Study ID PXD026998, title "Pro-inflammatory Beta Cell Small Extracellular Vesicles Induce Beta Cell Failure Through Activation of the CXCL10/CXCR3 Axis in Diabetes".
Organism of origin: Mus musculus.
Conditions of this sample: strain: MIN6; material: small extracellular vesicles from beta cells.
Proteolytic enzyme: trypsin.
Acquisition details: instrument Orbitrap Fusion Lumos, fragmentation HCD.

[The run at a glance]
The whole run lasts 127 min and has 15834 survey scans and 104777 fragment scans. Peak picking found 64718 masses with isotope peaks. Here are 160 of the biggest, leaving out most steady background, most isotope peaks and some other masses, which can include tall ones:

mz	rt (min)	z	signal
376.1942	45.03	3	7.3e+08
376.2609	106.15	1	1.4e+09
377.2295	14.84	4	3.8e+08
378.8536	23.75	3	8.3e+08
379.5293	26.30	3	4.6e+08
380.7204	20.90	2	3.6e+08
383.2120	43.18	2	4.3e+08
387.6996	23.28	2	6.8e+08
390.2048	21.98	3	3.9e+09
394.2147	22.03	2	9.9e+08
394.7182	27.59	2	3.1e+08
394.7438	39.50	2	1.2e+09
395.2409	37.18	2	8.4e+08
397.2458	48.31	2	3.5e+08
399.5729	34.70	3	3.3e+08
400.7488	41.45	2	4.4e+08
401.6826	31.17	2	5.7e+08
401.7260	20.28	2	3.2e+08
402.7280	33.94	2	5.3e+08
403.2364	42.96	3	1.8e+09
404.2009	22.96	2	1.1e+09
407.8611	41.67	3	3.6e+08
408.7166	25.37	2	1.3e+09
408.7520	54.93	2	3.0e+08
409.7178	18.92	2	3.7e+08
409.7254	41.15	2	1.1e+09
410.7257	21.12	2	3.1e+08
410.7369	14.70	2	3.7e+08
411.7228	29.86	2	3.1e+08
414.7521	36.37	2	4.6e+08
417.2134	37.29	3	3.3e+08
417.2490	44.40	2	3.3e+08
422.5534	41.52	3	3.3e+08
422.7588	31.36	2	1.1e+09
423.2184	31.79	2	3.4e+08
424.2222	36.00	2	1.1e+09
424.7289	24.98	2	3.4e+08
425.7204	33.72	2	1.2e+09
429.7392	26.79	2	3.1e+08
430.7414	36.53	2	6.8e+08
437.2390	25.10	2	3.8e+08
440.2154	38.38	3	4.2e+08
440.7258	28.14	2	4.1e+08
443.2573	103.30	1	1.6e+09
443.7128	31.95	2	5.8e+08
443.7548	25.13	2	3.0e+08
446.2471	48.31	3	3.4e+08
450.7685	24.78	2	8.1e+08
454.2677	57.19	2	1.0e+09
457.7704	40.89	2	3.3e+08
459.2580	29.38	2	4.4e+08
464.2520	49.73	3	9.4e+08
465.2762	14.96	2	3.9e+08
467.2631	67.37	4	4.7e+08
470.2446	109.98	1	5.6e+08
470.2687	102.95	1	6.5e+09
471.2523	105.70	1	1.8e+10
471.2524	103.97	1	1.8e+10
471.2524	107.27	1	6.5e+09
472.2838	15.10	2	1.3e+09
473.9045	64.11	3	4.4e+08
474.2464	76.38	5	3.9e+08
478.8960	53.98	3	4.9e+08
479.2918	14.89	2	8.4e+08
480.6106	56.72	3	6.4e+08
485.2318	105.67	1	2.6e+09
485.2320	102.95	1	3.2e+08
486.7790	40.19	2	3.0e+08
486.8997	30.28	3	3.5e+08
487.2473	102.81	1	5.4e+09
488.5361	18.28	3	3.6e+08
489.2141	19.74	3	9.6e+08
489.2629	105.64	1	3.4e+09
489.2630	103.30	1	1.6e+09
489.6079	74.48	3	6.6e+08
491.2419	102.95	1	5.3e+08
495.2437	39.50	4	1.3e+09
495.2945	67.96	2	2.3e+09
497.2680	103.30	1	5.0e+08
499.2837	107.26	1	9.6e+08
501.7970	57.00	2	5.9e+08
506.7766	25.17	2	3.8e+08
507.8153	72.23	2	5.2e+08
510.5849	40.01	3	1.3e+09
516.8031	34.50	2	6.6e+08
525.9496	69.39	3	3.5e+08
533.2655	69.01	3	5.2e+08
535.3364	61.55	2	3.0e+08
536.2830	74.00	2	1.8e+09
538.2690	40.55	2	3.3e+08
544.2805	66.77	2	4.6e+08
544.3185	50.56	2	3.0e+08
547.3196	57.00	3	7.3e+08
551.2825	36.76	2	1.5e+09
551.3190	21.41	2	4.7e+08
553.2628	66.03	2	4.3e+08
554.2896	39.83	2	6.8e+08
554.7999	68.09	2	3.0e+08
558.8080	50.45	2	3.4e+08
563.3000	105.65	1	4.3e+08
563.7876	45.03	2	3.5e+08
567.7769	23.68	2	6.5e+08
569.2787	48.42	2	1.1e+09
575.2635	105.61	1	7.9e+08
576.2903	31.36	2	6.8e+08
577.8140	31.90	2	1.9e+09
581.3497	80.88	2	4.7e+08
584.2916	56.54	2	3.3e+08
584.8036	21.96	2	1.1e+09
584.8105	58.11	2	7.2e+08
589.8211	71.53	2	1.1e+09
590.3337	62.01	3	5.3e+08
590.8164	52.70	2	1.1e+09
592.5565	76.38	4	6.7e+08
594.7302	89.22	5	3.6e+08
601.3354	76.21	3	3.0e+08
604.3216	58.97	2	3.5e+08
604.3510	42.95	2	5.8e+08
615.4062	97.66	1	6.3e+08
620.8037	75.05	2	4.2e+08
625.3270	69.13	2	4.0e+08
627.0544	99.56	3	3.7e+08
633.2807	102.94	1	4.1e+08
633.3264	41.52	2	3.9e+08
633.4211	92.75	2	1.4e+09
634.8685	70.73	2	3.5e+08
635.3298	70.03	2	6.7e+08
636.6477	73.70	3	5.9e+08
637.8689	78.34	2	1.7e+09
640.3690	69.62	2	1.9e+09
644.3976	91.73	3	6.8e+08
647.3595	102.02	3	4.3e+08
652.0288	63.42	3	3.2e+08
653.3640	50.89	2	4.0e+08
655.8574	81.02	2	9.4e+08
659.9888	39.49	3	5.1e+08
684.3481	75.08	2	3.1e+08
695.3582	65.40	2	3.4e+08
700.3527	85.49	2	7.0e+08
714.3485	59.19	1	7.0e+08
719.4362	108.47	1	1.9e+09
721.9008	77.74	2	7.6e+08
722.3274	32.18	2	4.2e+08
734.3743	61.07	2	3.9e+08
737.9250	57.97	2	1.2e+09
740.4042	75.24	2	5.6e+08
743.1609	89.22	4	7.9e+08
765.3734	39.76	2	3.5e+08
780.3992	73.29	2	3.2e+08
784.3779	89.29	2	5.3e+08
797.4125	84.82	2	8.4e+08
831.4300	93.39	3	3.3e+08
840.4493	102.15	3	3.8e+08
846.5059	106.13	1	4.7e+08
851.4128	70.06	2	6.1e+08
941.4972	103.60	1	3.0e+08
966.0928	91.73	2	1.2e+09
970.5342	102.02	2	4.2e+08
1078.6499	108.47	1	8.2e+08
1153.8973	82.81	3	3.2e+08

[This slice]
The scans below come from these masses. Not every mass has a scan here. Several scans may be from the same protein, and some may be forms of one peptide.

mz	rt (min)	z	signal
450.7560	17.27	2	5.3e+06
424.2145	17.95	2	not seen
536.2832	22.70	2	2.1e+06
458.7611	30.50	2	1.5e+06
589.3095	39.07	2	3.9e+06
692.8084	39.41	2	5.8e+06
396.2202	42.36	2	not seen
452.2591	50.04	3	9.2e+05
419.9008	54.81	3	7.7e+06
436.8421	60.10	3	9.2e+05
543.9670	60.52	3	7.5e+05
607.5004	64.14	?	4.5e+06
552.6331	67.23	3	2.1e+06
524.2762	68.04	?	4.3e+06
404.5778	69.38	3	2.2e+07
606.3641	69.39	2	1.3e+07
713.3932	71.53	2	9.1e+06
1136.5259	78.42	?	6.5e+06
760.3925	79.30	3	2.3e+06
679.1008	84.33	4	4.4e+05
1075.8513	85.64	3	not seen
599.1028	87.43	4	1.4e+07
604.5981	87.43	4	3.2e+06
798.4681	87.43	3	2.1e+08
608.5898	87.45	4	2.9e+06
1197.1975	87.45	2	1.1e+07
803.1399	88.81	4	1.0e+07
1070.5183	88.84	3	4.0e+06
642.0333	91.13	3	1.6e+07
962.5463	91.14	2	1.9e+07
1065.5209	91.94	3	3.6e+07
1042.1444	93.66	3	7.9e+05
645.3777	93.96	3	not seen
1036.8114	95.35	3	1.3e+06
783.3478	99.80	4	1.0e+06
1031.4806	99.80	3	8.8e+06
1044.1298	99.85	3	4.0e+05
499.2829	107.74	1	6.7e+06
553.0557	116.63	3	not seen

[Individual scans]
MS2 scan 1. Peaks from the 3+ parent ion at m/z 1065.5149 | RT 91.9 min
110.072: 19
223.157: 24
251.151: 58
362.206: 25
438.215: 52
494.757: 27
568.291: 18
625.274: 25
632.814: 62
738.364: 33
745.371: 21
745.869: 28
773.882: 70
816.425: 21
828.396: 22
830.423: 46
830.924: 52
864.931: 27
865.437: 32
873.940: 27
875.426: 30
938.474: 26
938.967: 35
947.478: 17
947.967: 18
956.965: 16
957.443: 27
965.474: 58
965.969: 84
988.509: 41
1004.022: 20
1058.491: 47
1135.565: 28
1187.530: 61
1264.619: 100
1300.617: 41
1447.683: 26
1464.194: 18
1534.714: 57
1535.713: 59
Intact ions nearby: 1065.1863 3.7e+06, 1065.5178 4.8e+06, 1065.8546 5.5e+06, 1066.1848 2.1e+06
Putative IDs:
1) HLQMDIHIFEPQGISFLETESTFMTNK with an M+1 precursor (90%)
Ion assignments: b10 at 1264.619, y17^2+ iso1 at 965.969, b13^2+ at 773.882, b10^2+ at 632.814, y10 at 1187.530, y13 iso1 at 1535.713, y17^2+ at 965.474, b2 at 251.151, y13 at 1534.714, b14^2+ iso1 at 830.924, b7^2+ at 438.215, y9 at 1058.491, b14^2+ at 830.423, b8 at 988.509, y11 at 1300.617, b16-NH3^2+ at 938.967, b6 at 738.364, b15-H2O^2+ iso1 at 865.437, b7 at 875.426, b12^2+ iso1 at 745.869, b15-H2O^2+ at 864.931, y8 at 957.443, b8^2+ at 494.757, b15^2+ at 873.940, b16-H2O^2+ at 938.474, y12 at 1447.683, b5 at 625.274, y3 at 362.206, a2 at 223.157, y7 at 828.396, b12^2+ at 745.371, b17^2+ at 1004.022, Imm-H at 110.072, b9^2+ at 568.291, b16^2+ at 947.478, y17-NH3^2+ at 956.965

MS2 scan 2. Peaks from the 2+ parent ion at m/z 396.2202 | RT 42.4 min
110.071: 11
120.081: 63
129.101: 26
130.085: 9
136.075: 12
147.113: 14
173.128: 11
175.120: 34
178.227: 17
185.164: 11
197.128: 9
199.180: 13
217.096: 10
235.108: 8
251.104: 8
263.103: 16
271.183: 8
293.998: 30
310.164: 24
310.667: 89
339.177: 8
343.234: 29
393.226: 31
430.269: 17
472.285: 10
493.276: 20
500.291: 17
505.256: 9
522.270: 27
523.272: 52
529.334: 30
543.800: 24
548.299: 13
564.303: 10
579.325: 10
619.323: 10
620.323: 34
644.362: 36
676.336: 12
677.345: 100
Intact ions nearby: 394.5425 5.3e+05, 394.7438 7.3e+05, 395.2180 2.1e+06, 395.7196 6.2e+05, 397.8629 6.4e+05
Putative IDs:
1) FDVSPVK (99%)
Ion assignments: Imm-F at 120.081, y6 at 644.362, y5 at 529.334, y3 at 343.234, y1-H2O at 129.101, y4 at 430.269, b2 at 263.103, y1 at 147.113, y1-NH3 at 130.085, a2 at 235.108

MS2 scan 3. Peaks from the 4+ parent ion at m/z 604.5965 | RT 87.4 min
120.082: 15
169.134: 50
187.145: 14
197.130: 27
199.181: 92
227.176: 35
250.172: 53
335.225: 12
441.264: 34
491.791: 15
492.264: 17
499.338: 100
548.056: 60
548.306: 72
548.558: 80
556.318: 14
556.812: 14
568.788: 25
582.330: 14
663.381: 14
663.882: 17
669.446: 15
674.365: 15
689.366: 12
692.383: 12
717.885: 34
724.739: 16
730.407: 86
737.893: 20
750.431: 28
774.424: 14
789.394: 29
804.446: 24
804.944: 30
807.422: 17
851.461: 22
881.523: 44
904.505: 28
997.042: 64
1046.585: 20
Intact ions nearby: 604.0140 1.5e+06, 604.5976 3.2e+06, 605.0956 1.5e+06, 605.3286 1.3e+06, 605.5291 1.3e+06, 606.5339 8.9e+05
Putative IDs:
1) LLPVGQTVFITIETPDGIPVKR, carrying a sodium ion in place of a proton (+21.982 Da) at an undetermined site (40%)
Ion assignments: y4 at 499.338, a2 at 199.181, y20^3+ at 730.407, y20^4+ iso2 at 548.558, y20^4+ iso1 at 548.306, y18^2+ at 997.042, y20^4+ at 548.056, y4^2+ at 250.172, PV-CO internal at 169.134, y8 at 881.523, b2 at 227.176, y8^2+ at 441.264, y14^2+ iso1 at 804.944, y16^2+ at 904.505, PV internal at 197.130, y14^2+ at 804.446, y19^2+ at 1046.585, y6 at 669.446, y9^2+ at 491.791, Imm-F at 120.082, y12^2+ at 674.365, PVGQTV internal at 582.330, y6^2+ at 335.225

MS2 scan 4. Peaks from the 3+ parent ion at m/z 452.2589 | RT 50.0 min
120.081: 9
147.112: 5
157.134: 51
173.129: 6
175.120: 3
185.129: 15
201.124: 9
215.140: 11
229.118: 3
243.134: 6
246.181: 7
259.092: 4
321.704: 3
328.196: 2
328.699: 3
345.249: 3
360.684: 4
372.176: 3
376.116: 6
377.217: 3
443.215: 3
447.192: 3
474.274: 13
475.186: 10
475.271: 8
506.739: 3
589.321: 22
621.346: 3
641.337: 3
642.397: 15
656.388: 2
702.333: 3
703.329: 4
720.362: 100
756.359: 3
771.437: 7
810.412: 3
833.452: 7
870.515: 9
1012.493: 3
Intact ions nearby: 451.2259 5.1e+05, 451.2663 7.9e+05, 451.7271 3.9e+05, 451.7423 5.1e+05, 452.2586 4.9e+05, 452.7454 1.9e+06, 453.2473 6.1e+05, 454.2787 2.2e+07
Putative IDs:
1) IEEIVEPLREK (99%)
Ion assignments: y5 at 642.397, a2 at 215.140, y7 at 870.515, y6 at 771.437, b2 at 243.134, y1 at 147.112, y10^2+ at 621.346, b3 at 372.176, y6-H2O^2+ at 377.217, y5^2+ at 321.704, b7 at 810.412

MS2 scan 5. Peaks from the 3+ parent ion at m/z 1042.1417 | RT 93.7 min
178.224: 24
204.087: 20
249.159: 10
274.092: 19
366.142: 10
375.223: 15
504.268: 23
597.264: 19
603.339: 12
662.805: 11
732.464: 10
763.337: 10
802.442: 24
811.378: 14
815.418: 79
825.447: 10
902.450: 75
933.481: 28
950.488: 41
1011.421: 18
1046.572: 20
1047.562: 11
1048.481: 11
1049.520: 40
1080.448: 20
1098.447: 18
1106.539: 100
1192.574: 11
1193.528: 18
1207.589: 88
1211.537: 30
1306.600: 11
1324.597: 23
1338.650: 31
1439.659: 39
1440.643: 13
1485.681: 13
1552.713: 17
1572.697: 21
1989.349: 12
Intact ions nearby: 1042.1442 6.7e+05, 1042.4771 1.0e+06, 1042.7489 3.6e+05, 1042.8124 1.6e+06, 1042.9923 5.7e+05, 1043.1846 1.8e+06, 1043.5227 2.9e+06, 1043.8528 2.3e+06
Putative IDs:
1) YLGDQDATM(+15.99)SILDISM(+15.99)MTGFSPDVEDLK (80%)
2) YLGDQDATM(+15.99)SILDISMM(+15.99)TGFSPDVEDLK (15%)
The peaks do not settle the modification site.
Ion assignments, assuming the first: y10 at 1106.539, y11 at 1207.589, y7 at 815.418, y8 at 902.450, y9 at 1049.520, b13 at 1439.659, y12 at 1338.650, b11 at 1211.537, b12 at 1324.597, y4 at 504.268, y14 at 1572.697, b10-H2O at 1080.448, b11-H2O at 1193.528, b9 at 1011.421, b10 at 1098.447, b14 at 1552.713, y3 at 375.223, y13 at 1485.681, y5 at 603.339, y19-H2O^2+ at 1048.481, b12-H2O at 1306.600, a2 at 249.159, b7 at 763.337

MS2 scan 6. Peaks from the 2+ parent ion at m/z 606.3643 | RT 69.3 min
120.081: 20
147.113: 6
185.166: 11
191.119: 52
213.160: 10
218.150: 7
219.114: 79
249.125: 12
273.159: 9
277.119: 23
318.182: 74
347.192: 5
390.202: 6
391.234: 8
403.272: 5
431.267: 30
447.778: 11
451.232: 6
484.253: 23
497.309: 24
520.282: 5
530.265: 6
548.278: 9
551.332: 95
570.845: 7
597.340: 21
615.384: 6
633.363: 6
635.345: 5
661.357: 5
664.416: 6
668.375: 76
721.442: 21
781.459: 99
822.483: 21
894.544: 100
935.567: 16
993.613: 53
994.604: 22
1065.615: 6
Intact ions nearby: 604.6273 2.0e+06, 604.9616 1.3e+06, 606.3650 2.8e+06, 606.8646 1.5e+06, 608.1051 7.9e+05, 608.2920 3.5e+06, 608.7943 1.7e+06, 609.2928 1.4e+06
Putative IDs:
1) AFVLIALHEAK (99%)
Ion assignments: y8 at 894.544, y7 at 781.459, b2 at 219.114, y6 at 668.375, b3 at 318.182, y9 at 993.613, a2 at 191.119, b4 at 431.267, y9^2+ at 497.309, y4 at 484.253, y5 at 597.340, Imm-F at 120.081, y8^2+ at 447.778, VL-CO internal at 185.166, VL internal at 213.160, y7^2+ at 391.234, y2 at 218.150, y10^2+ at 570.845, ALHE internal at 451.232, b6 at 615.384, b10 at 1065.615, y1 at 147.113, a4 at 403.272, y3 at 347.192

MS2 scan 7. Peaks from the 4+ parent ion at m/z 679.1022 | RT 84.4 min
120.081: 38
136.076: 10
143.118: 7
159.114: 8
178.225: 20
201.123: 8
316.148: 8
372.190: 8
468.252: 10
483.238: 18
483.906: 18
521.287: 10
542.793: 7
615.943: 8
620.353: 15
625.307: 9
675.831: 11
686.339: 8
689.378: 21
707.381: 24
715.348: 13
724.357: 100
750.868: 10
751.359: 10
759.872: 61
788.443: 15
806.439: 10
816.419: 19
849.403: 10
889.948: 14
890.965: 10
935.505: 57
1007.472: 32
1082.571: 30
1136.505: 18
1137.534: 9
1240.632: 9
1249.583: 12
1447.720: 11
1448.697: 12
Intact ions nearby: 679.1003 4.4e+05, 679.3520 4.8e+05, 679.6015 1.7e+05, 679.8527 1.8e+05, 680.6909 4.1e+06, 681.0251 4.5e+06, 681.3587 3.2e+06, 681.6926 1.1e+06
Putative IDs:
1) AGHVGVVSVEFIAPTLEGTYTSHWR (99%)
Ion assignments: y12^2+ at 724.357, y13^2+ at 759.872, b10 at 935.505, Imm-F at 120.081, y8 at 1007.472, b11 at 1082.571, b8 at 707.381, b8-H2O at 689.378, y14^2+ at 816.419, y9 at 1136.505, y12^3+ at 483.238, b9-H2O at 788.443, b7 at 620.353, y15^2+ at 889.948, y12-H2O^2+ at 715.348, y10 at 1249.583, y12 at 1447.720, y11^2+ at 675.831, y13-H2O^2+ at 750.868, Imm-Y at 136.076, y6 at 849.403, b10^2+ at 468.252, b6 at 521.287, y13-NH3^2+ at 751.359, b9 at 806.439, y10^2+ at 625.307, y5 at 686.339

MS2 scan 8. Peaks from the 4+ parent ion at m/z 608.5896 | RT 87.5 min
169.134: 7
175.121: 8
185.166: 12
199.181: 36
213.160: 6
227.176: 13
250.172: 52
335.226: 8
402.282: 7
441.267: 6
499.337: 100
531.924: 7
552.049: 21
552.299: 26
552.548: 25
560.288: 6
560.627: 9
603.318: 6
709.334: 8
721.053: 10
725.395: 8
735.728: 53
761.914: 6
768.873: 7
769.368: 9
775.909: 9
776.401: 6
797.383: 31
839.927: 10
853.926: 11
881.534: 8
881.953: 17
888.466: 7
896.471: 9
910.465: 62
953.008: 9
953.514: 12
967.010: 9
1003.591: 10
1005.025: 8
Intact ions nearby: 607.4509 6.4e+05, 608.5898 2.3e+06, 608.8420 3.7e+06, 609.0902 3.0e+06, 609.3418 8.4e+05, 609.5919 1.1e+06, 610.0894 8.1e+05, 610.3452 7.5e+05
Putative IDs:
1) LLPVGQTVFITIETPDGIPVKR plus a calcium ion in place of two protons (+37.947 Da), site not determined (40%)
Ion assignments: y4 at 499.337, y20^3+ at 735.728, y4^2+ at 250.172, a2 at 199.181, y20^4+ iso1 at 552.299, y20^4+ iso2 at 552.548, y20^4+ at 552.049, b2 at 227.176, y6^2+ at 335.226, y18^2+ at 1005.025, y8 at 881.534, y1 at 175.121, y3 at 402.282, y8^2+ at 441.267

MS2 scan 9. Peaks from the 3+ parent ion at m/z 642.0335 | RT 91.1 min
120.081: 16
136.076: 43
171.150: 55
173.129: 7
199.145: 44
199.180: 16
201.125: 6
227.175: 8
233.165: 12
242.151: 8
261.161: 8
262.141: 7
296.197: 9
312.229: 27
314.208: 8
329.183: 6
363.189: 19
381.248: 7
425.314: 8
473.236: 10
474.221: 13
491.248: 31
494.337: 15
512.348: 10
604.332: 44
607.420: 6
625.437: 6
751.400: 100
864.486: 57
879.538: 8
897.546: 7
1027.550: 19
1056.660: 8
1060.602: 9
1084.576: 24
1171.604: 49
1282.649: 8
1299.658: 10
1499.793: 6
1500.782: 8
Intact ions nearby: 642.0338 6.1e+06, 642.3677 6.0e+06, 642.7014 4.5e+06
Putative IDs:
1) VVLISLQSGYLFIQTDK (99%)
Ion assignments: y6 at 751.400, y7 at 864.486, a2 at 171.150, y10 at 1171.604, y5 at 604.332, b2 at 199.145, Imm-Y at 136.076, y4 at 491.248, b3 at 312.229, y9 at 1084.576, y3 at 363.189, y8 at 1027.550, LI-CO internal at 199.180, Imm-F at 120.081, b5-H2O at 494.337, y4-NH3 at 474.221, LF-CO internal at 233.165, y4-H2O at 473.236, b5 at 512.348, y11 at 1299.658, b10 at 1060.602, LIS-H2O internal at 296.197, b9-H2O at 879.538, LIS internal at 314.208, LF internal at 261.161, LQ internal at 242.151, b4 at 425.314, LI internal at 227.175, b9 at 897.546, y2 at 262.141, IS-CO internal at 173.129, b6 at 625.437, y13 at 1499.793, IS internal at 201.125, SLQ internal at 329.183, b6-H2O at 607.420

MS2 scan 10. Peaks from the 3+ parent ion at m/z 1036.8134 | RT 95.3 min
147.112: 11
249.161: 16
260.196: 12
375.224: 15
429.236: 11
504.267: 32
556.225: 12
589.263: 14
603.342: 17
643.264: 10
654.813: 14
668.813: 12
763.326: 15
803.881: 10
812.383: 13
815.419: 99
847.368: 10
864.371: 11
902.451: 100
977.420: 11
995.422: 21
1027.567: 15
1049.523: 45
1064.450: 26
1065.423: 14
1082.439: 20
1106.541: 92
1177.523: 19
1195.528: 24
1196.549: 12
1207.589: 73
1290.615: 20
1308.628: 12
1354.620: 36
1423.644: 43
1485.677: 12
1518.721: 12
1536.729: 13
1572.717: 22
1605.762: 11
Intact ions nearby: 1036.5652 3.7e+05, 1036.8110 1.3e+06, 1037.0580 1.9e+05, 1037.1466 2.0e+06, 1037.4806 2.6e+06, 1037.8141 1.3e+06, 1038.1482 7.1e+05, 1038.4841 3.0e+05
Putative IDs:
1) YLGDQDATMSILDISMM(+15.99)TGFSPDVEDLK (95%)
Ion assignments: y8 at 902.451, y7 at 815.419, y10 at 1106.541, y11 at 1207.589, y9 at 1049.523, b13 at 1423.644, y12 at 1354.620, y4 at 504.267, b10-H2O at 1064.450, b11 at 1195.528, y14 at 1572.717, b9 at 995.422, b12-H2O at 1290.615, b10 at 1082.439, b11-H2O at 1177.523, y5 at 603.342, a2 at 249.161, y3 at 375.224, b7 at 763.326, b10-NH3 at 1065.423, b14 at 1536.729, PDVED internal at 556.225, y13 at 1485.677, y2 at 260.196, b12 at 1308.628, b14-H2O at 1518.721, y12-H2O^2+ at 668.813, y1 at 147.112, b8 at 864.371, b9-H2O at 977.420, SILD internal at 429.236, b15-H2O at 1605.762

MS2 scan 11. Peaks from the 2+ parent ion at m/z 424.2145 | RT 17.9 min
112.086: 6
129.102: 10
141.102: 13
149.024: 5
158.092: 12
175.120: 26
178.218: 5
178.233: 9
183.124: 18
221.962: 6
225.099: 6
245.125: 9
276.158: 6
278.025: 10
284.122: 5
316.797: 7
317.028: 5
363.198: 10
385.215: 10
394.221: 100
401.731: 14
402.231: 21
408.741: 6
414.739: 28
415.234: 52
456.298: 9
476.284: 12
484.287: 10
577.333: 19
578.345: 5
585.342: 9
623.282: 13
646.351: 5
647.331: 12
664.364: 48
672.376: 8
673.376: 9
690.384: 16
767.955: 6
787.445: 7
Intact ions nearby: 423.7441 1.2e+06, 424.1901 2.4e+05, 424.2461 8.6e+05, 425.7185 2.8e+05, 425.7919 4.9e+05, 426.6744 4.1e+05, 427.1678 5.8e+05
Putative IDs: unidentified

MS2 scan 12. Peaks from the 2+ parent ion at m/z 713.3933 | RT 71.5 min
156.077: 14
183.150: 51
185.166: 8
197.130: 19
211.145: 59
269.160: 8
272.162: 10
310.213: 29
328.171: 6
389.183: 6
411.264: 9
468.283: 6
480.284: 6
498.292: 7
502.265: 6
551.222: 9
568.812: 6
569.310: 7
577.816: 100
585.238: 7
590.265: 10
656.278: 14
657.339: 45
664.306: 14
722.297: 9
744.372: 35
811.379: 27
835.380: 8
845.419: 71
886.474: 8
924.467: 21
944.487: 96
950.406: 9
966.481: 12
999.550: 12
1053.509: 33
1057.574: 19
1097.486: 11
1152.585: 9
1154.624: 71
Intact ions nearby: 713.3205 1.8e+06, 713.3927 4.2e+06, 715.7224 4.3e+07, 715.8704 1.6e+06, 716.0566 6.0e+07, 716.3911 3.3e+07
Putative IDs:
1) TGIPIVTSPYQIH (99%)
Ion assignments: y10^2+ at 577.816, y8 at 944.487, y10 at 1154.624, y7 at 845.419, IP internal at 211.145, IP-CO internal at 183.150, y5 at 657.339, y6 at 744.372, PIV internal at 310.213, y9 at 1057.574, y1 at 156.077, b3 at 272.162, PIVT internal at 411.264, y2 at 269.160, PIVTS internal at 498.292, y10-H2O^2+ iso1 at 569.310, PYQ internal at 389.183, PYQI internal at 502.265, y10-H2O^2+ at 568.812

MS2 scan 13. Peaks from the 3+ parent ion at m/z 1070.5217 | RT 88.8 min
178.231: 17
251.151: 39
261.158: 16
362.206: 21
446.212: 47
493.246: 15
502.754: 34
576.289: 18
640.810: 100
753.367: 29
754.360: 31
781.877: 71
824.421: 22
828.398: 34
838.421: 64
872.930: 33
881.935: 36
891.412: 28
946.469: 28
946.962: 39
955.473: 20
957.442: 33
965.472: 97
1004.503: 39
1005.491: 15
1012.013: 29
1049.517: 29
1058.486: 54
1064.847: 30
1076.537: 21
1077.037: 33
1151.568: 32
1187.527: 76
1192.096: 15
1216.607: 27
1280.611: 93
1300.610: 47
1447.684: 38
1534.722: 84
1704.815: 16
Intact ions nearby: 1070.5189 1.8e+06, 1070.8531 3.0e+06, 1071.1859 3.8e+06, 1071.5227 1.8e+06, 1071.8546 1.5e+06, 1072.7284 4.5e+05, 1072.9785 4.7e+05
Putative IDs:
1) HLQM(+15.99)DIHIFEPQGISFLETESTFMTNK (99%)
Ion assignments: b10^2+ at 640.810, y17^2+ at 965.472, b10 at 1280.611, y13 at 1534.722, y10 at 1187.527, b13^2+ at 781.877, b14^2+ at 838.421, y9 at 1058.486, y11 at 1300.610, b7^2+ at 446.212, b2 at 251.151, b16-NH3^2+ at 946.962, b8 at 1004.503, y12 at 1447.684, b15^2+ at 881.935, y7 at 828.398, b8^2+ at 502.754, b15-H2O^2+ at 872.930, y8 at 957.442, b18^2+ iso1 at 1077.037, b9 at 1151.568, b6 at 754.360, p-NH3^3+ at 1064.847, b12^2+ at 753.367, b17^2+ at 1012.013, b7 at 891.412, b16-H2O^2+ at 946.469, b10-CH4SO at 1216.607, b18^2+ at 1076.537, y3 at 362.206, b16^2+ at 955.473, b9^2+ at 576.289, y2 at 261.158, y15 at 1704.815, y4 at 493.246

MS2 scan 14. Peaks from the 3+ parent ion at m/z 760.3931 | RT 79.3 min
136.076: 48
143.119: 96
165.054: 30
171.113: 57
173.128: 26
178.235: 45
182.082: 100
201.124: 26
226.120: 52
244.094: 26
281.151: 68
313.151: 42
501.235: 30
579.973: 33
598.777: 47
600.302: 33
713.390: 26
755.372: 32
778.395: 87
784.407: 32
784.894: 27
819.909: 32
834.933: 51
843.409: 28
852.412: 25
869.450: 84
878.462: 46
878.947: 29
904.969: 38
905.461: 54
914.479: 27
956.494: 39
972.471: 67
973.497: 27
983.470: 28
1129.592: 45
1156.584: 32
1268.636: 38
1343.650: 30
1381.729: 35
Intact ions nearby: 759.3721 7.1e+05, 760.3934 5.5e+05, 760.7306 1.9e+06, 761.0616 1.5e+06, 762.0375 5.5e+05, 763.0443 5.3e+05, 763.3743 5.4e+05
Putative IDs:
1) AVDQSVLLM(+15.99)RPEAELSAATVY (99%)
Ion assignments: y1 at 182.082, a2 at 143.119, b14^2+ at 778.395, b16-H2O^2+ at 869.450, y2 at 281.151, b2 at 171.113, b17-NH3^2+ at 905.461, b15^2+ at 834.933, Imm-Y at 136.076, b16^2+ at 878.462, b10 at 1129.592, b9-NH3 at 956.494, b17-H2O^2+ at 904.969, b6 at 600.302, b5 at 501.235, b9 at 973.497, LS-CO internal at 173.128, DQ internal at 244.094, LS internal at 201.124, b7 at 713.390

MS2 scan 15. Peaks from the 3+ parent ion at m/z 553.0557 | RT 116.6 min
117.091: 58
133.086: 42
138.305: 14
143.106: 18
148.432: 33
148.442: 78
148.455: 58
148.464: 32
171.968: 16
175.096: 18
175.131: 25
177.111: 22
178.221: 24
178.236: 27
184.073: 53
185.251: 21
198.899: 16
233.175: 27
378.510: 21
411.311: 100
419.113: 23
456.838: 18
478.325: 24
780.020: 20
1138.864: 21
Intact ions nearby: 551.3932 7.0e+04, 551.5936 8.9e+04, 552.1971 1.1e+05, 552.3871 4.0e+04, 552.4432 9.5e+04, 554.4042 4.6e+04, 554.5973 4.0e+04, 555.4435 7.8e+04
Putative IDs: unassigned

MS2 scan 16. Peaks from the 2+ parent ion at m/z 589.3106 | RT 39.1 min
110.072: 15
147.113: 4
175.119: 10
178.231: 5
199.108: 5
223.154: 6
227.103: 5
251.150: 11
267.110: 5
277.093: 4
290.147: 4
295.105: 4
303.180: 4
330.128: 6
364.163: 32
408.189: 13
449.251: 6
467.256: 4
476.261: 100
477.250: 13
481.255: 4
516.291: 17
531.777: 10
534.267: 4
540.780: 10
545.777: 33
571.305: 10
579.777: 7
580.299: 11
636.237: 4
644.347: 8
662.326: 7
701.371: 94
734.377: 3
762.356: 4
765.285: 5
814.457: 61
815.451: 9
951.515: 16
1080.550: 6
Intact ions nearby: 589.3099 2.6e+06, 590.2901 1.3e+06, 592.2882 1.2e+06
Putative IDs:
1) PEHLGQGGVQR (99%)
Ion assignments: y9^2+ at 476.261, y7 at 701.371, y8 at 814.457, b3 at 364.163, y5 at 516.291, y9 at 951.515, Imm-H at 110.072, b4 at 477.250, HL internal at 251.150, p-H2O^2+ at 580.299, y10^2+ at 540.780, y10-H2O^2+ at 531.777, y1 at 175.119, y6 at 644.347, b6 at 662.326, a4 at 449.251, y10 at 1080.550, HL-CO internal at 223.154, a2 at 199.108, b2 at 227.103, EH internal at 267.110, y2 at 303.180, b5 at 534.267

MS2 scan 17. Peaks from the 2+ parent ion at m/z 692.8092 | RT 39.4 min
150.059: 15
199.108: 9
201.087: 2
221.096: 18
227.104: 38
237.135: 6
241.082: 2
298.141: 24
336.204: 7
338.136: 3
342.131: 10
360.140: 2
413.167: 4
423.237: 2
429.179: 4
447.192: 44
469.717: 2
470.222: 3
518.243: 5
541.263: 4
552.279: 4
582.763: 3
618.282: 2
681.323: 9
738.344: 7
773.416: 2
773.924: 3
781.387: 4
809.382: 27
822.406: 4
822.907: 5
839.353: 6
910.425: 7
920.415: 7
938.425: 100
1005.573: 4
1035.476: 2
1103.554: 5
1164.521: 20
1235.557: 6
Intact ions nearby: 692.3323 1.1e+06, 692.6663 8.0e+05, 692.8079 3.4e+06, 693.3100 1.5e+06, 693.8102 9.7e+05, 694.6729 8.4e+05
Putative IDs:
1) VHVSEEGAEPEAM (99%)
Ion assignments: b9 at 938.425, y4 at 447.192, EP internal at 227.104, b8 at 809.382, AEP internal at 298.141, b11 at 1164.521, y2 at 221.096, y1 at 150.059, b6 at 681.323, EP-CO internal at 199.108, b3 at 336.204, b9-H2O at 920.415, b7 at 738.344, a9 at 910.425, b12 at 1235.557, b2 at 237.135, b10^2+ at 518.243, a8 at 781.387, b5 at 552.279, y4-H2O at 429.179, b11^2+ at 582.763, b12^2+ at 618.282, b9^2+ at 469.717, AE internal at 201.087, b4 at 423.237, b10 at 1035.476

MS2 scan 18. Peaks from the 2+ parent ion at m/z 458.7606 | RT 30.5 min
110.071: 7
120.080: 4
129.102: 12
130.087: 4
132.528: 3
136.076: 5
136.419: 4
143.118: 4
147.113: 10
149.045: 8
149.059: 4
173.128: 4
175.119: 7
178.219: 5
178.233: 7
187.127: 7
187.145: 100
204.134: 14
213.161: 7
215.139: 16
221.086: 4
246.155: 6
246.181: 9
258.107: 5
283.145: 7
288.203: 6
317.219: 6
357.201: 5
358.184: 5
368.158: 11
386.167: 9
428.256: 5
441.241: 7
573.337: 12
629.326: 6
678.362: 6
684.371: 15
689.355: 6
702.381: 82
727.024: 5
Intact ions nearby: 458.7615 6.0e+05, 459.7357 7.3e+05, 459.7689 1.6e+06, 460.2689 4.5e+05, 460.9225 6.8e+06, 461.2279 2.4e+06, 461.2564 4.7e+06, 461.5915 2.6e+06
Putative IDs:
1) TIEQQIGK (98%)
Ion assignments: a2 at 187.145, y6 at 702.381, b2 at 215.139, y6-H2O at 684.371, y2 at 204.134, y1-H2O at 129.102, y5 at 573.337, EQQ-H2O internal at 368.158, y1 at 147.113, EQQ internal at 386.167, y3 at 317.219, y4-NH3 at 428.256, EQ internal at 258.107, y1-NH3 at 130.087

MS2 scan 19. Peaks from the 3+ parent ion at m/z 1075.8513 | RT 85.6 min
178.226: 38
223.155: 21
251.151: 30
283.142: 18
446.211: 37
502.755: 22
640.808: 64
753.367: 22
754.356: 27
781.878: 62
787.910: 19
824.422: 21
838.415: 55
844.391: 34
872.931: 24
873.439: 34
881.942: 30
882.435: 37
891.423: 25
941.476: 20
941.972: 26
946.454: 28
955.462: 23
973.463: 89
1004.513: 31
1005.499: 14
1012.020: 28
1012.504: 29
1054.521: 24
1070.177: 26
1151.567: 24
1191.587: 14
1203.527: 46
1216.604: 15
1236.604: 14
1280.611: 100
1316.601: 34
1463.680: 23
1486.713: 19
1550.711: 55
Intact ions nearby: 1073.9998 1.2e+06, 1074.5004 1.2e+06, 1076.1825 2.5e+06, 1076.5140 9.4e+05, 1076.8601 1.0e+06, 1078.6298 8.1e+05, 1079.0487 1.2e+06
Compared with scan 13, the neutral mass is about 15.99 Da heavier. Shared peaks include scan 13's b10, b10^2+, b12^2+, b13^2+, b14^2+, b15^2+, b16^2+ and b17^2+. Moved by the same mass: that scan's y7 to 844.391, y10 to 1203.527, y11 to 1316.601, y12 to 1463.680, y13 to 1550.711.
Putative IDs:
1) HLQM(+15.99)DIHIFEPQGISFLETESTFM(+15.99)TNK (99%)
Ion assignments: b10 at 1280.611, y17^2+ at 973.463, b10^2+ at 640.808, b13^2+ at 781.878, y13 at 1550.711, b14^2+ at 838.415, y10 at 1203.527, b7^2+ at 446.211, y11 at 1316.601, b15-H2O^2+ iso1 at 873.439, y7 at 844.391, b8 at 1004.513, b2 at 251.151, b15^2+ at 881.942, b17^2+ at 1012.020, b16-H2O^2+ at 946.454, b6 at 754.356, p-NH3^3+ at 1070.177, b7 at 891.423, p-CH4SO^3+ at 1054.521, b9 at 1151.567, b15-H2O^2+ at 872.931, y12 at 1463.680, b16^2+ at 955.462, b8^2+ at 502.755, b12^2+ at 753.367, a2 at 223.155, y13-CH4SO at 1486.713, PQG internal at 283.142, b20^2+ at 1191.587, y21^2+ at 1236.604

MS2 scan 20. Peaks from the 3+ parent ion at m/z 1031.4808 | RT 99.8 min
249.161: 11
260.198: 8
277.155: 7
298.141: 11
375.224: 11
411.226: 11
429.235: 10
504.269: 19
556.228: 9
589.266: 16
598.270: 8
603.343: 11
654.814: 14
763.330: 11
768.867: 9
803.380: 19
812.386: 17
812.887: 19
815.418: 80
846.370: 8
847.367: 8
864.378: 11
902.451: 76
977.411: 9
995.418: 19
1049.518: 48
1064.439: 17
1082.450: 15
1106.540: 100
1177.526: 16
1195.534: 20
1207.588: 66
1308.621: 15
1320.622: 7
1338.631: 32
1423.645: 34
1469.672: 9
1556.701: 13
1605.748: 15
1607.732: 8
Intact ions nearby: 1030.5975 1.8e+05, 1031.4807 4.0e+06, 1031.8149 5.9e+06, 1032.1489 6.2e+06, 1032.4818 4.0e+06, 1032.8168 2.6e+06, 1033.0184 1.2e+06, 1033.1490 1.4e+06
Relative to scan 10, the neutral mass is about 16.00 Da lighter. The peaks in common include scan 10's y3, y4, y5, y7, y8, y9, y10 and y11. Moved by the same mass: scan 10's y12 to 1338.631, y13 to 1469.672, y14 to 1556.701.
Putative IDs:
1) YLGDQDATMSILDISMMTGFSPDVEDLK (99%)
Ion assignments: y10 at 1106.540, y7 at 815.418, y8 at 902.451, y11 at 1207.588, y9 at 1049.518, b13 at 1423.645, y12 at 1338.631, b11 at 1195.534, y4 at 504.269, b9 at 995.418, b10-H2O at 1064.439, b11-H2O at 1177.526, b15-H2O at 1605.748, b12 at 1308.621, b10 at 1082.450, y14 at 1556.701, b7 at 763.330, b8 at 864.378, a2 at 249.161, y3 at 375.224, y5 at 603.343, SILD internal at 429.235, y13 at 1469.672, PDVED internal at 556.228, b9-H2O at 977.411, y2 at 260.198, b8-H2O at 846.370, b2 at 277.155, y12-H2O at 1320.622

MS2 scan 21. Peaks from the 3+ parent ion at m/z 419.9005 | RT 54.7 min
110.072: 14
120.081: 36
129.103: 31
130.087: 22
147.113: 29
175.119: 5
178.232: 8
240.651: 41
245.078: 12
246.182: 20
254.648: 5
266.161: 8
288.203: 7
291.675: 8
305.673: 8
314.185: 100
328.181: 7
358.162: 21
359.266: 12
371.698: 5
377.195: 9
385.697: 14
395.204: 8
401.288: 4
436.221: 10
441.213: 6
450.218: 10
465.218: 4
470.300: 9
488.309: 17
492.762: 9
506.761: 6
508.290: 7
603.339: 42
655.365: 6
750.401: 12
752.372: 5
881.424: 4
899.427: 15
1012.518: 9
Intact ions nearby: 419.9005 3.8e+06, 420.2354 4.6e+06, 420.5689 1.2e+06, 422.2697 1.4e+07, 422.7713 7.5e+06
Putative IDs:
1) HKELFDELVK (99%)
Ion assignments: y5 at 603.339, Imm-F at 120.081, y1-H2O at 129.103, y1 at 147.113, y1-NH3 at 130.087, DEL internal at 358.162, y2 at 246.182, y4 at 488.309, b7 at 899.427, b6^2+ at 385.697, Imm-H at 110.072, y6 at 750.401, DE internal at 245.078, y3 at 359.266, b7^2+ at 450.218, b3-H2O at 377.195, b8 at 1012.518, y4-H2O at 470.300, b2 at 266.161, b3 at 395.204, b5^2+ at 328.181, b4 at 508.290, b8^2+ at 506.761, b7-H2O^2+ at 441.213, b5 at 655.365, b6-H2O at 752.372, b4^2+ at 254.648, b7-H2O at 881.424

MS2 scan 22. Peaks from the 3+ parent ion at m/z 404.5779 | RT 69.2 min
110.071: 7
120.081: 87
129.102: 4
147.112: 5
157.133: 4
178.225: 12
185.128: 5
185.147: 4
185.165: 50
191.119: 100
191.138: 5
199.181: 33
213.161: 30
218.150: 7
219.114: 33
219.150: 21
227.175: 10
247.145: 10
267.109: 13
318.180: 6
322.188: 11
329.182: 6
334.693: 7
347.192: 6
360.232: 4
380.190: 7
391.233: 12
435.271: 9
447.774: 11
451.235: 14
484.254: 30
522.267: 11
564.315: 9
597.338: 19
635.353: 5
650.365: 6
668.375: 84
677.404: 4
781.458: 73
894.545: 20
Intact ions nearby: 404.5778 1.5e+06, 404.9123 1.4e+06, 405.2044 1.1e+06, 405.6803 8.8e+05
The same neutral mass as scan 6, in a different charge state and at about the same time. Recurring here: that scan's y3, y4, y5, y6, y7, y7^2+, y8 and y8^2+.
Putative IDs:
1) AFVLIALHEAK (99%)
Ion assignments: a2 at 191.119, Imm-F at 120.081, y6 at 668.375, y7 at 781.458, VL-CO internal at 185.165, b2 at 219.114, LI-CO internal at 199.181, VL internal at 213.161, y4 at 484.254, FV-CO internal at 219.150, y8 at 894.545, y5 at 597.338, ALHE internal at 451.235, HE internal at 267.109, y7^2+ at 391.233, y8^2+ at 447.774, ALH internal at 322.188, FV internal at 247.145, LI internal at 227.175, IALH internal at 435.271, y2 at 218.150, Imm-H at 110.071, y6^2+ at 334.693, b3 at 318.180, y3-H2O at 329.182, y3 at 347.192, y6-H2O at 650.365, IA internal at 185.128, y1 at 147.112, FVL internal at 360.232, IA-CO internal at 157.133, y1-H2O at 129.102

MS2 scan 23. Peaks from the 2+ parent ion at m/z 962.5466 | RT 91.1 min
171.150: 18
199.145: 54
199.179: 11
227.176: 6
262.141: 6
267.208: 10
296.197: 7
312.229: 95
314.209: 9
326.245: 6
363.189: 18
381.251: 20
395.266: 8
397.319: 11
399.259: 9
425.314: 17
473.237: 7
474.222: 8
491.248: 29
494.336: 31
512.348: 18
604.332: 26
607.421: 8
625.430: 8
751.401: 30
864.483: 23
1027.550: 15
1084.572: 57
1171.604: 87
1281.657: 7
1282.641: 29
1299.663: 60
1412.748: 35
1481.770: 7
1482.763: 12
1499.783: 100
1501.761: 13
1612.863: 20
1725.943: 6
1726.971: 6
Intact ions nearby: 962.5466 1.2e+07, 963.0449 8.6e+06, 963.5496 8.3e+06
Same neutral mass as scan 9, in a different charge state and at about the same time. The peaks in common include that scan's y5, y6, y7, y8, y9, y10, y11 and y13.
Putative IDs:
1) VVLISLQSGYLFIQTDK (99%)
Ion assignments: y13 at 1499.783, b3 at 312.229, y10 at 1171.604, y11 at 1299.663, y9 at 1084.572, b2 at 199.145, y12 at 1412.748, b5-H2O at 494.336, y6 at 751.401, y4 at 491.248, y11-NH3 at 1282.641, y5 at 604.332, y7 at 864.483, y14 at 1612.863, y3 at 363.189, a2 at 171.150, b5 at 512.348, b4 at 425.314, y8 at 1027.550, y13-NH3 at 1482.763, a4 at 397.319, LIS internal at 314.209, y4-NH3 at 474.222, b6-H2O at 607.421, b6 at 625.430, LIS-H2O internal at 296.197, y4-H2O at 473.237, y13-H2O at 1481.770, y11-H2O at 1281.657, y15 at 1725.943, y2 at 262.141, VLI internal at 326.245, LI internal at 227.176

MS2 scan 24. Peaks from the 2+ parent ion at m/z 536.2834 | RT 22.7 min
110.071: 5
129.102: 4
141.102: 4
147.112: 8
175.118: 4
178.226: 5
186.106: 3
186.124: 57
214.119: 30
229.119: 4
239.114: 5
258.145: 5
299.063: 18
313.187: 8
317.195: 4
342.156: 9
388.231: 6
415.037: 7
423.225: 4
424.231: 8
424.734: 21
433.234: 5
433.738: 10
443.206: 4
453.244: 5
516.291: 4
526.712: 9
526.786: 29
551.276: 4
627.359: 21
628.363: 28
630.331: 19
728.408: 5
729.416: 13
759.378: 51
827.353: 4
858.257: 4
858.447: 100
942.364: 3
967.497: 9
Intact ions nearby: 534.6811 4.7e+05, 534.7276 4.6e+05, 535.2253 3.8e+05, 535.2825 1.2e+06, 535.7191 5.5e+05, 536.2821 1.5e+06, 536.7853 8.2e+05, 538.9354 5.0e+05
Putative IDs:
1) NVVENQAAAR (99%)
Ion assignments: y8 at 858.447, a2 at 186.124, y7 at 759.378, b2 at 214.119, y6 at 630.331, b3 at 313.187, y4 at 388.231, y3 at 317.195, y5 at 516.291, VE internal at 229.119, y1 at 175.118

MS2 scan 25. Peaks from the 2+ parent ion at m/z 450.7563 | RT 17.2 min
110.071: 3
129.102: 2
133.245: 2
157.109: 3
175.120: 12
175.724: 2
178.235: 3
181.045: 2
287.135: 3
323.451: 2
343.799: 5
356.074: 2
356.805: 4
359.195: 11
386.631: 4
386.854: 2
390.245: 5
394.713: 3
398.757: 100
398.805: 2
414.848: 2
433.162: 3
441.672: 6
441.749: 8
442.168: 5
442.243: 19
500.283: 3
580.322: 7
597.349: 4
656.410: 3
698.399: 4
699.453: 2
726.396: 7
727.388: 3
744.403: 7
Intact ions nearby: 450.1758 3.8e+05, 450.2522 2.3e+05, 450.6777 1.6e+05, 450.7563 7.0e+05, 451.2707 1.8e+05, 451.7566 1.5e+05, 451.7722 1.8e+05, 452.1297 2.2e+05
Putative IDs: no peptide assigned

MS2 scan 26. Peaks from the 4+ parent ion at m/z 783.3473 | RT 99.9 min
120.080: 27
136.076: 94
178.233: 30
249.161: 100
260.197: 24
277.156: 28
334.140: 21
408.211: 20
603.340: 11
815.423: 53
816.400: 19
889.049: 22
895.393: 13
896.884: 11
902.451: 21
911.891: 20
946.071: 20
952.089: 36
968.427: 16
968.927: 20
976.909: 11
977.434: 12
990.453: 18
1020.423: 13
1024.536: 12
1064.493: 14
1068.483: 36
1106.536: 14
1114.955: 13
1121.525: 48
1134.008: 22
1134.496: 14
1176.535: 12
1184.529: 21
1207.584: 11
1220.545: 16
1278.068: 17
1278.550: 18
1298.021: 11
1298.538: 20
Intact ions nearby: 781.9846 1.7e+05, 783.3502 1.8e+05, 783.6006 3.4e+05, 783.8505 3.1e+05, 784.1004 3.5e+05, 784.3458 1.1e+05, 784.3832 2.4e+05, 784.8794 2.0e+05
Putative IDs:
1) YLGDQDATMSILDISMMTGFSPDVEDLK and a calcium ion in place of two protons (+37.947 Da), position not fixed by the fragments (40%)
Ion assignments: a2 at 249.161, Imm-Y at 136.076, y7 at 815.423, y19^2+ at 1068.483, b2 at 277.156, Imm-F at 120.080, y2 at 260.197, y20^2+ at 1134.008, y8 at 902.451, y21^2+ at 1184.529, y17^2+ iso1 at 968.927, y7^2+ at 408.211, y16^2+ at 911.891, y17^2+ at 968.427, y10 at 1106.536, y11 at 1207.584, y5 at 603.340

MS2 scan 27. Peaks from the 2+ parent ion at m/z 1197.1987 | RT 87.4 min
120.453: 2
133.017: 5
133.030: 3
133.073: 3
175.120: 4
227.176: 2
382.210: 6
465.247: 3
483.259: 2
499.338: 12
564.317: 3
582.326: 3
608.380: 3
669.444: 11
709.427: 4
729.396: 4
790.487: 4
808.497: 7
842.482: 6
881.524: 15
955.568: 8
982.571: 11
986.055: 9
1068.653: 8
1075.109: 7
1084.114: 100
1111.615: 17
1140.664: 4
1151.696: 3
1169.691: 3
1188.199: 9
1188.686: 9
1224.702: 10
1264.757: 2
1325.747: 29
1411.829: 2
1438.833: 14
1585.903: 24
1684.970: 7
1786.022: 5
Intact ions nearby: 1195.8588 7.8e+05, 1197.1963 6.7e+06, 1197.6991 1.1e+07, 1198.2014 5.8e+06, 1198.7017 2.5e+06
Putative IDs:
1) LLPVGQTVFITIETPDGIPVKR (99%)
Ion assignments: y20^2+ at 1084.114, y12 at 1325.747, y14 at 1585.903, y10 at 1111.615, y8 at 881.524, y13 at 1438.833, y4 at 499.338, y6 at 669.444, y9 at 982.571, y11 at 1224.702, p-NH3^2+ at 1188.686, p-H2O^2+ at 1188.199, y18^2+ at 986.055, b10 at 1068.653, b9 at 955.568, y20-H2O^2+ at 1075.109, b8 at 808.497, y15 at 1684.970, PVGQ internal at 382.210, y16 at 1786.022, y21^2+ at 1140.664, b8-H2O at 790.487, y1 at 175.120, b7 at 709.427, PVGQTV internal at 582.326, b6 at 608.380, b11-H2O at 1151.696, b11 at 1169.691, PVGQT internal at 483.259, b2 at 227.176, b13 at 1411.829

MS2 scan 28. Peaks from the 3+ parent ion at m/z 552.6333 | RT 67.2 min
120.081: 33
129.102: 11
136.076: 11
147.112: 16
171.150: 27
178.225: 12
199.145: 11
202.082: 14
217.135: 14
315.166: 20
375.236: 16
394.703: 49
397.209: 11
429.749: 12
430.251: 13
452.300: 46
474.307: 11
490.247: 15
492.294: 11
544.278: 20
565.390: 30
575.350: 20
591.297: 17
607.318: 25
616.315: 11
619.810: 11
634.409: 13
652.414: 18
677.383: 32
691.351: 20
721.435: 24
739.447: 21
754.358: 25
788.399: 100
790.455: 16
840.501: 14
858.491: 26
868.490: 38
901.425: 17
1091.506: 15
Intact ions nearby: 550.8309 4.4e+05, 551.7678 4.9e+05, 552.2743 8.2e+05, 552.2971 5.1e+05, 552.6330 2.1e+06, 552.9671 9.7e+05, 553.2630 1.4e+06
Putative IDs:
1) RPVVISSEPFFYSK (99%)
Ion assignments: y6 at 788.399, y6^2+ at 394.703, b4 at 452.300, b8 at 868.490, Imm-F at 120.081, VV-CO internal at 171.150, b7-H2O at 721.435, b7 at 739.447, y4 at 544.278, y5 at 691.351, b6 at 652.414, y1 at 147.112, y9 at 1091.506, a8 at 840.501, b6-H2O at 634.409, Imm-Y at 136.076, VV internal at 199.145, y3 at 397.209, y1-H2O at 129.102
Likely also present: GFFYTPMSR [z=2] - y4 at 490.247, y5 at 591.297, y6 at 754.358, y7 at 901.425

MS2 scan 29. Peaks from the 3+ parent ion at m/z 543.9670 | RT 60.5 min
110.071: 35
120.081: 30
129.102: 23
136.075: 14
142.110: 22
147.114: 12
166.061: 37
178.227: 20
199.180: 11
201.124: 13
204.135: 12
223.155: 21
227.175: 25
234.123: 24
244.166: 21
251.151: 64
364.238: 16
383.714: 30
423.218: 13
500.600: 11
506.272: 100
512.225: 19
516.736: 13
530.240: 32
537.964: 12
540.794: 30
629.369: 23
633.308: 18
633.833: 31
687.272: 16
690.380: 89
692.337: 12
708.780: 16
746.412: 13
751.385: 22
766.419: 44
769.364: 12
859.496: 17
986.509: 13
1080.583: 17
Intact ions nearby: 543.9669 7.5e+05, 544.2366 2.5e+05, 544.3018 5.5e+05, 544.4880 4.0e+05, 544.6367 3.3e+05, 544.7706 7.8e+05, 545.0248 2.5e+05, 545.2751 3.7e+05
Putative IDs:
1) IHLWNSIHGLQSPK (99%)
Ion assignments: y13^3+ at 506.272, y12^2+ at 690.380, b2 at 251.151, y7 at 766.419, Imm-H at 110.071, y11^2+ at 633.833, y7^2+ at 383.714, y10^2+ at 540.794, y6 at 629.369, y1-H2O at 129.102, b6 at 751.385, y2 at 244.166, a2 at 223.155, y10 at 1080.583, b3 at 364.238, SI internal at 201.124, p-H2O^3+ at 537.964, y1 at 147.114

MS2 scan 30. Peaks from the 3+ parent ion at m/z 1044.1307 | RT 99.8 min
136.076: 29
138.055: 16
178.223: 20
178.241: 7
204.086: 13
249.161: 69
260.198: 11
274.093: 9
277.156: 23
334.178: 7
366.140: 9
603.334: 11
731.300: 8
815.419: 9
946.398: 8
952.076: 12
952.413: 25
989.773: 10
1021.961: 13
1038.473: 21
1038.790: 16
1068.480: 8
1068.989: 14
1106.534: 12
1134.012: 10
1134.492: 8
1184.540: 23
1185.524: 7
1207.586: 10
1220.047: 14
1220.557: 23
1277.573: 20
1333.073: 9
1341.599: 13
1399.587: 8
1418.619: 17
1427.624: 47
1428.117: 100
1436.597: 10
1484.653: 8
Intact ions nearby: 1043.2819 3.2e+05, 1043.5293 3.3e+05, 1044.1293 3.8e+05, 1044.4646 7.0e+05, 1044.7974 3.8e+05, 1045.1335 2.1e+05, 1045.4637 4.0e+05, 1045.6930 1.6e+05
Putative IDs:
1) YLGDQDATMSILDISMMTGFSPDVEDLK with a potassium ion in place of a proton (+37.956 Da); the site is not settled (40%)
Ion assignments: y26^2+ iso1 at 1428.117, a2 at 249.161, y26^2+ at 1427.624, Imm-Y at 136.076, b2 at 277.156, y22^2+ iso1 at 1220.557, y21^2+ at 1184.540, p-NH3^3+ at 1038.473, y23^2+ at 1277.573, y26-H2O^2+ at 1418.619, y19^2+ iso1 at 1068.989, y22^2+ at 1220.047, y24^2+ at 1341.599, y10 at 1106.534, y2 at 260.198, y5 at 603.334, y27^3+ at 989.773, y20^2+ at 1134.012, y11 at 1207.586, y7 at 815.419, y24-NH3^2+ at 1333.073, y19^2+ at 1068.480, b3 at 334.178

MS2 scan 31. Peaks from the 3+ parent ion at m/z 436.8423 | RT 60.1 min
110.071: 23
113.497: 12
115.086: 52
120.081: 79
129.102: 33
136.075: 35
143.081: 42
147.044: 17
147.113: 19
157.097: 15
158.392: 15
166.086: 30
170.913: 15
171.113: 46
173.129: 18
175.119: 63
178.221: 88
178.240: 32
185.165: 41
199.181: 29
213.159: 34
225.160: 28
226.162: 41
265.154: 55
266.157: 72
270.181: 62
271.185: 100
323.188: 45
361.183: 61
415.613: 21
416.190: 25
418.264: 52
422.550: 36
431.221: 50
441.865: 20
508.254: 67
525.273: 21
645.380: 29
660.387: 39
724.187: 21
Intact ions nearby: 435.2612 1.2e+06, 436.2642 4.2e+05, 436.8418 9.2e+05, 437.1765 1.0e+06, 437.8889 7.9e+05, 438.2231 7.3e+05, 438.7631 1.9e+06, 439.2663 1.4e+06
Putative IDs: none found

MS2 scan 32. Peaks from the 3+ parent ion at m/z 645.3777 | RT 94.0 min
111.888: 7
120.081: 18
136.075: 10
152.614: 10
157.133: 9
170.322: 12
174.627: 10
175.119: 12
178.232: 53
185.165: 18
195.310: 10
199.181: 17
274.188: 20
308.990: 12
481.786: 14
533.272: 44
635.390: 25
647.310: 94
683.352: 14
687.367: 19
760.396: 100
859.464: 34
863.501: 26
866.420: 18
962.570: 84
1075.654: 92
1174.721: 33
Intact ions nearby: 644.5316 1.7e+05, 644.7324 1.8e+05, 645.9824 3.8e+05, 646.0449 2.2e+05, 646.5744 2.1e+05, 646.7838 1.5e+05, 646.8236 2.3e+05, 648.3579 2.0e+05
Putative IDs:
1) ISAIHILDVLVLNGSDVR (99%)
Ion assignments: y7 at 760.396, y6 at 647.310, b10 at 1075.654, b9 at 962.570, y5 at 533.272, y8 at 859.464, b11 at 1174.721, b8 at 863.501, b6 at 635.390, y2 at 274.188, b9^2+ at 481.786, y1 at 175.119

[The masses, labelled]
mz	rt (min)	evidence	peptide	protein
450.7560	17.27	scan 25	no label	-
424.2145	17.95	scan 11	no label	-
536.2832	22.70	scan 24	NVVENQAAAR	Nbr1
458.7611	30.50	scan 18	TIEQQIGK	Atp7a
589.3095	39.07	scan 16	PEHLGQGGVQR	-
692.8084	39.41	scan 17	VHVSEEGAEPEAM	-
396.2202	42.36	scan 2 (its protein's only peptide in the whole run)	FDVSPVK	Vps41 (rests on one peptide)
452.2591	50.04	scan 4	IEEIVEPLREK	Uxs1
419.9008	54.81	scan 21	HKELFDELVK	Adk
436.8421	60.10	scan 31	no label	-
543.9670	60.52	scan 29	IHLWNSIHGLQSPK	Nbr1
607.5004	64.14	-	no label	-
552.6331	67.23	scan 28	RPVVISSEPFFYSK	Nbr1
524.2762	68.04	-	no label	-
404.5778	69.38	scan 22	AFVLIALHEAK	-
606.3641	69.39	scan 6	AFVLIALHEAK	-
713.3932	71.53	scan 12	TGIPIVTSPYQIH	-
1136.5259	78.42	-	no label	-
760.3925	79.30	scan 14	AVDQSVLLM(+15.99)RPEAELSAATVY	-
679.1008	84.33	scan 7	AGHVGVVSVEFIAPTLEGTYTSHWR	Nbr1
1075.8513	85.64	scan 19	HLQM(+15.99)DIHIFEPQGISFLETESTFM(+15.99)TNK	-
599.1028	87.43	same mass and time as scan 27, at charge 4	LLPVGQTVFITIETPDGIPVKR	-
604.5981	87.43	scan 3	LLPVGQTVFITIETPDGIPVKR with a sodium ion in place of a proton (+21.982 Da); the site is not settled (only a guess)	-
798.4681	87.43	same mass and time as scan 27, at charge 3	LLPVGQTVFITIETPDGIPVKR	-
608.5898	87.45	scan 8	LLPVGQTVFITIETPDGIPVKR + a calcium ion in place of two protons (+37.947 Da) (site open) (only a guess)	-
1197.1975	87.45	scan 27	LLPVGQTVFITIETPDGIPVKR	-
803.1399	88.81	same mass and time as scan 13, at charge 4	HLQM(+15.99)DIHIFEPQGISFLETESTFMTNK	-
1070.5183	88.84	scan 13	HLQM(+15.99)DIHIFEPQGISFLETESTFMTNK	-
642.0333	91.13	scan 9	VVLISLQSGYLFIQTDK	-
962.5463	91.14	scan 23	VVLISLQSGYLFIQTDK	-
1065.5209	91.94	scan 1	HLQMDIHIFEPQGISFLETESTFMTNK with an M+1 precursor	-
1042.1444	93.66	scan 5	YLGDQDATM(+15.99)SILDISM(+15.99)MTGFSPDVEDLK (site uncertain)	-
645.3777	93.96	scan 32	ISAIHILDVLVLNGSDVR	Cmtr1
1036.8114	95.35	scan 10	YLGDQDATMSILDISMM(+15.99)TGFSPDVEDLK	-
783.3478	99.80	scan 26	YLGDQDATMSILDISMMTGFSPDVEDLK, carrying a calcium ion in place of two protons (+37.947 Da) at an undetermined site (only a guess)	-
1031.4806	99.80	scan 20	YLGDQDATMSILDISMMTGFSPDVEDLK	-
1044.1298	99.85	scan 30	YLGDQDATMSILDISMMTGFSPDVEDLK with a potassium ion in place of a proton (+37.956 Da) (unlocalised) (only a guess)	-
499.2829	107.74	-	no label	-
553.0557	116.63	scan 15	no label	-

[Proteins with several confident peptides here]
- Scans 7, 24, 28 and 29: 4 peptides of Next to BRCA1 gene 1 protein (Nbr1, P97432). These scans cover residues 97-106, 262-275, 330-343 and 437-461 of its 988 residues.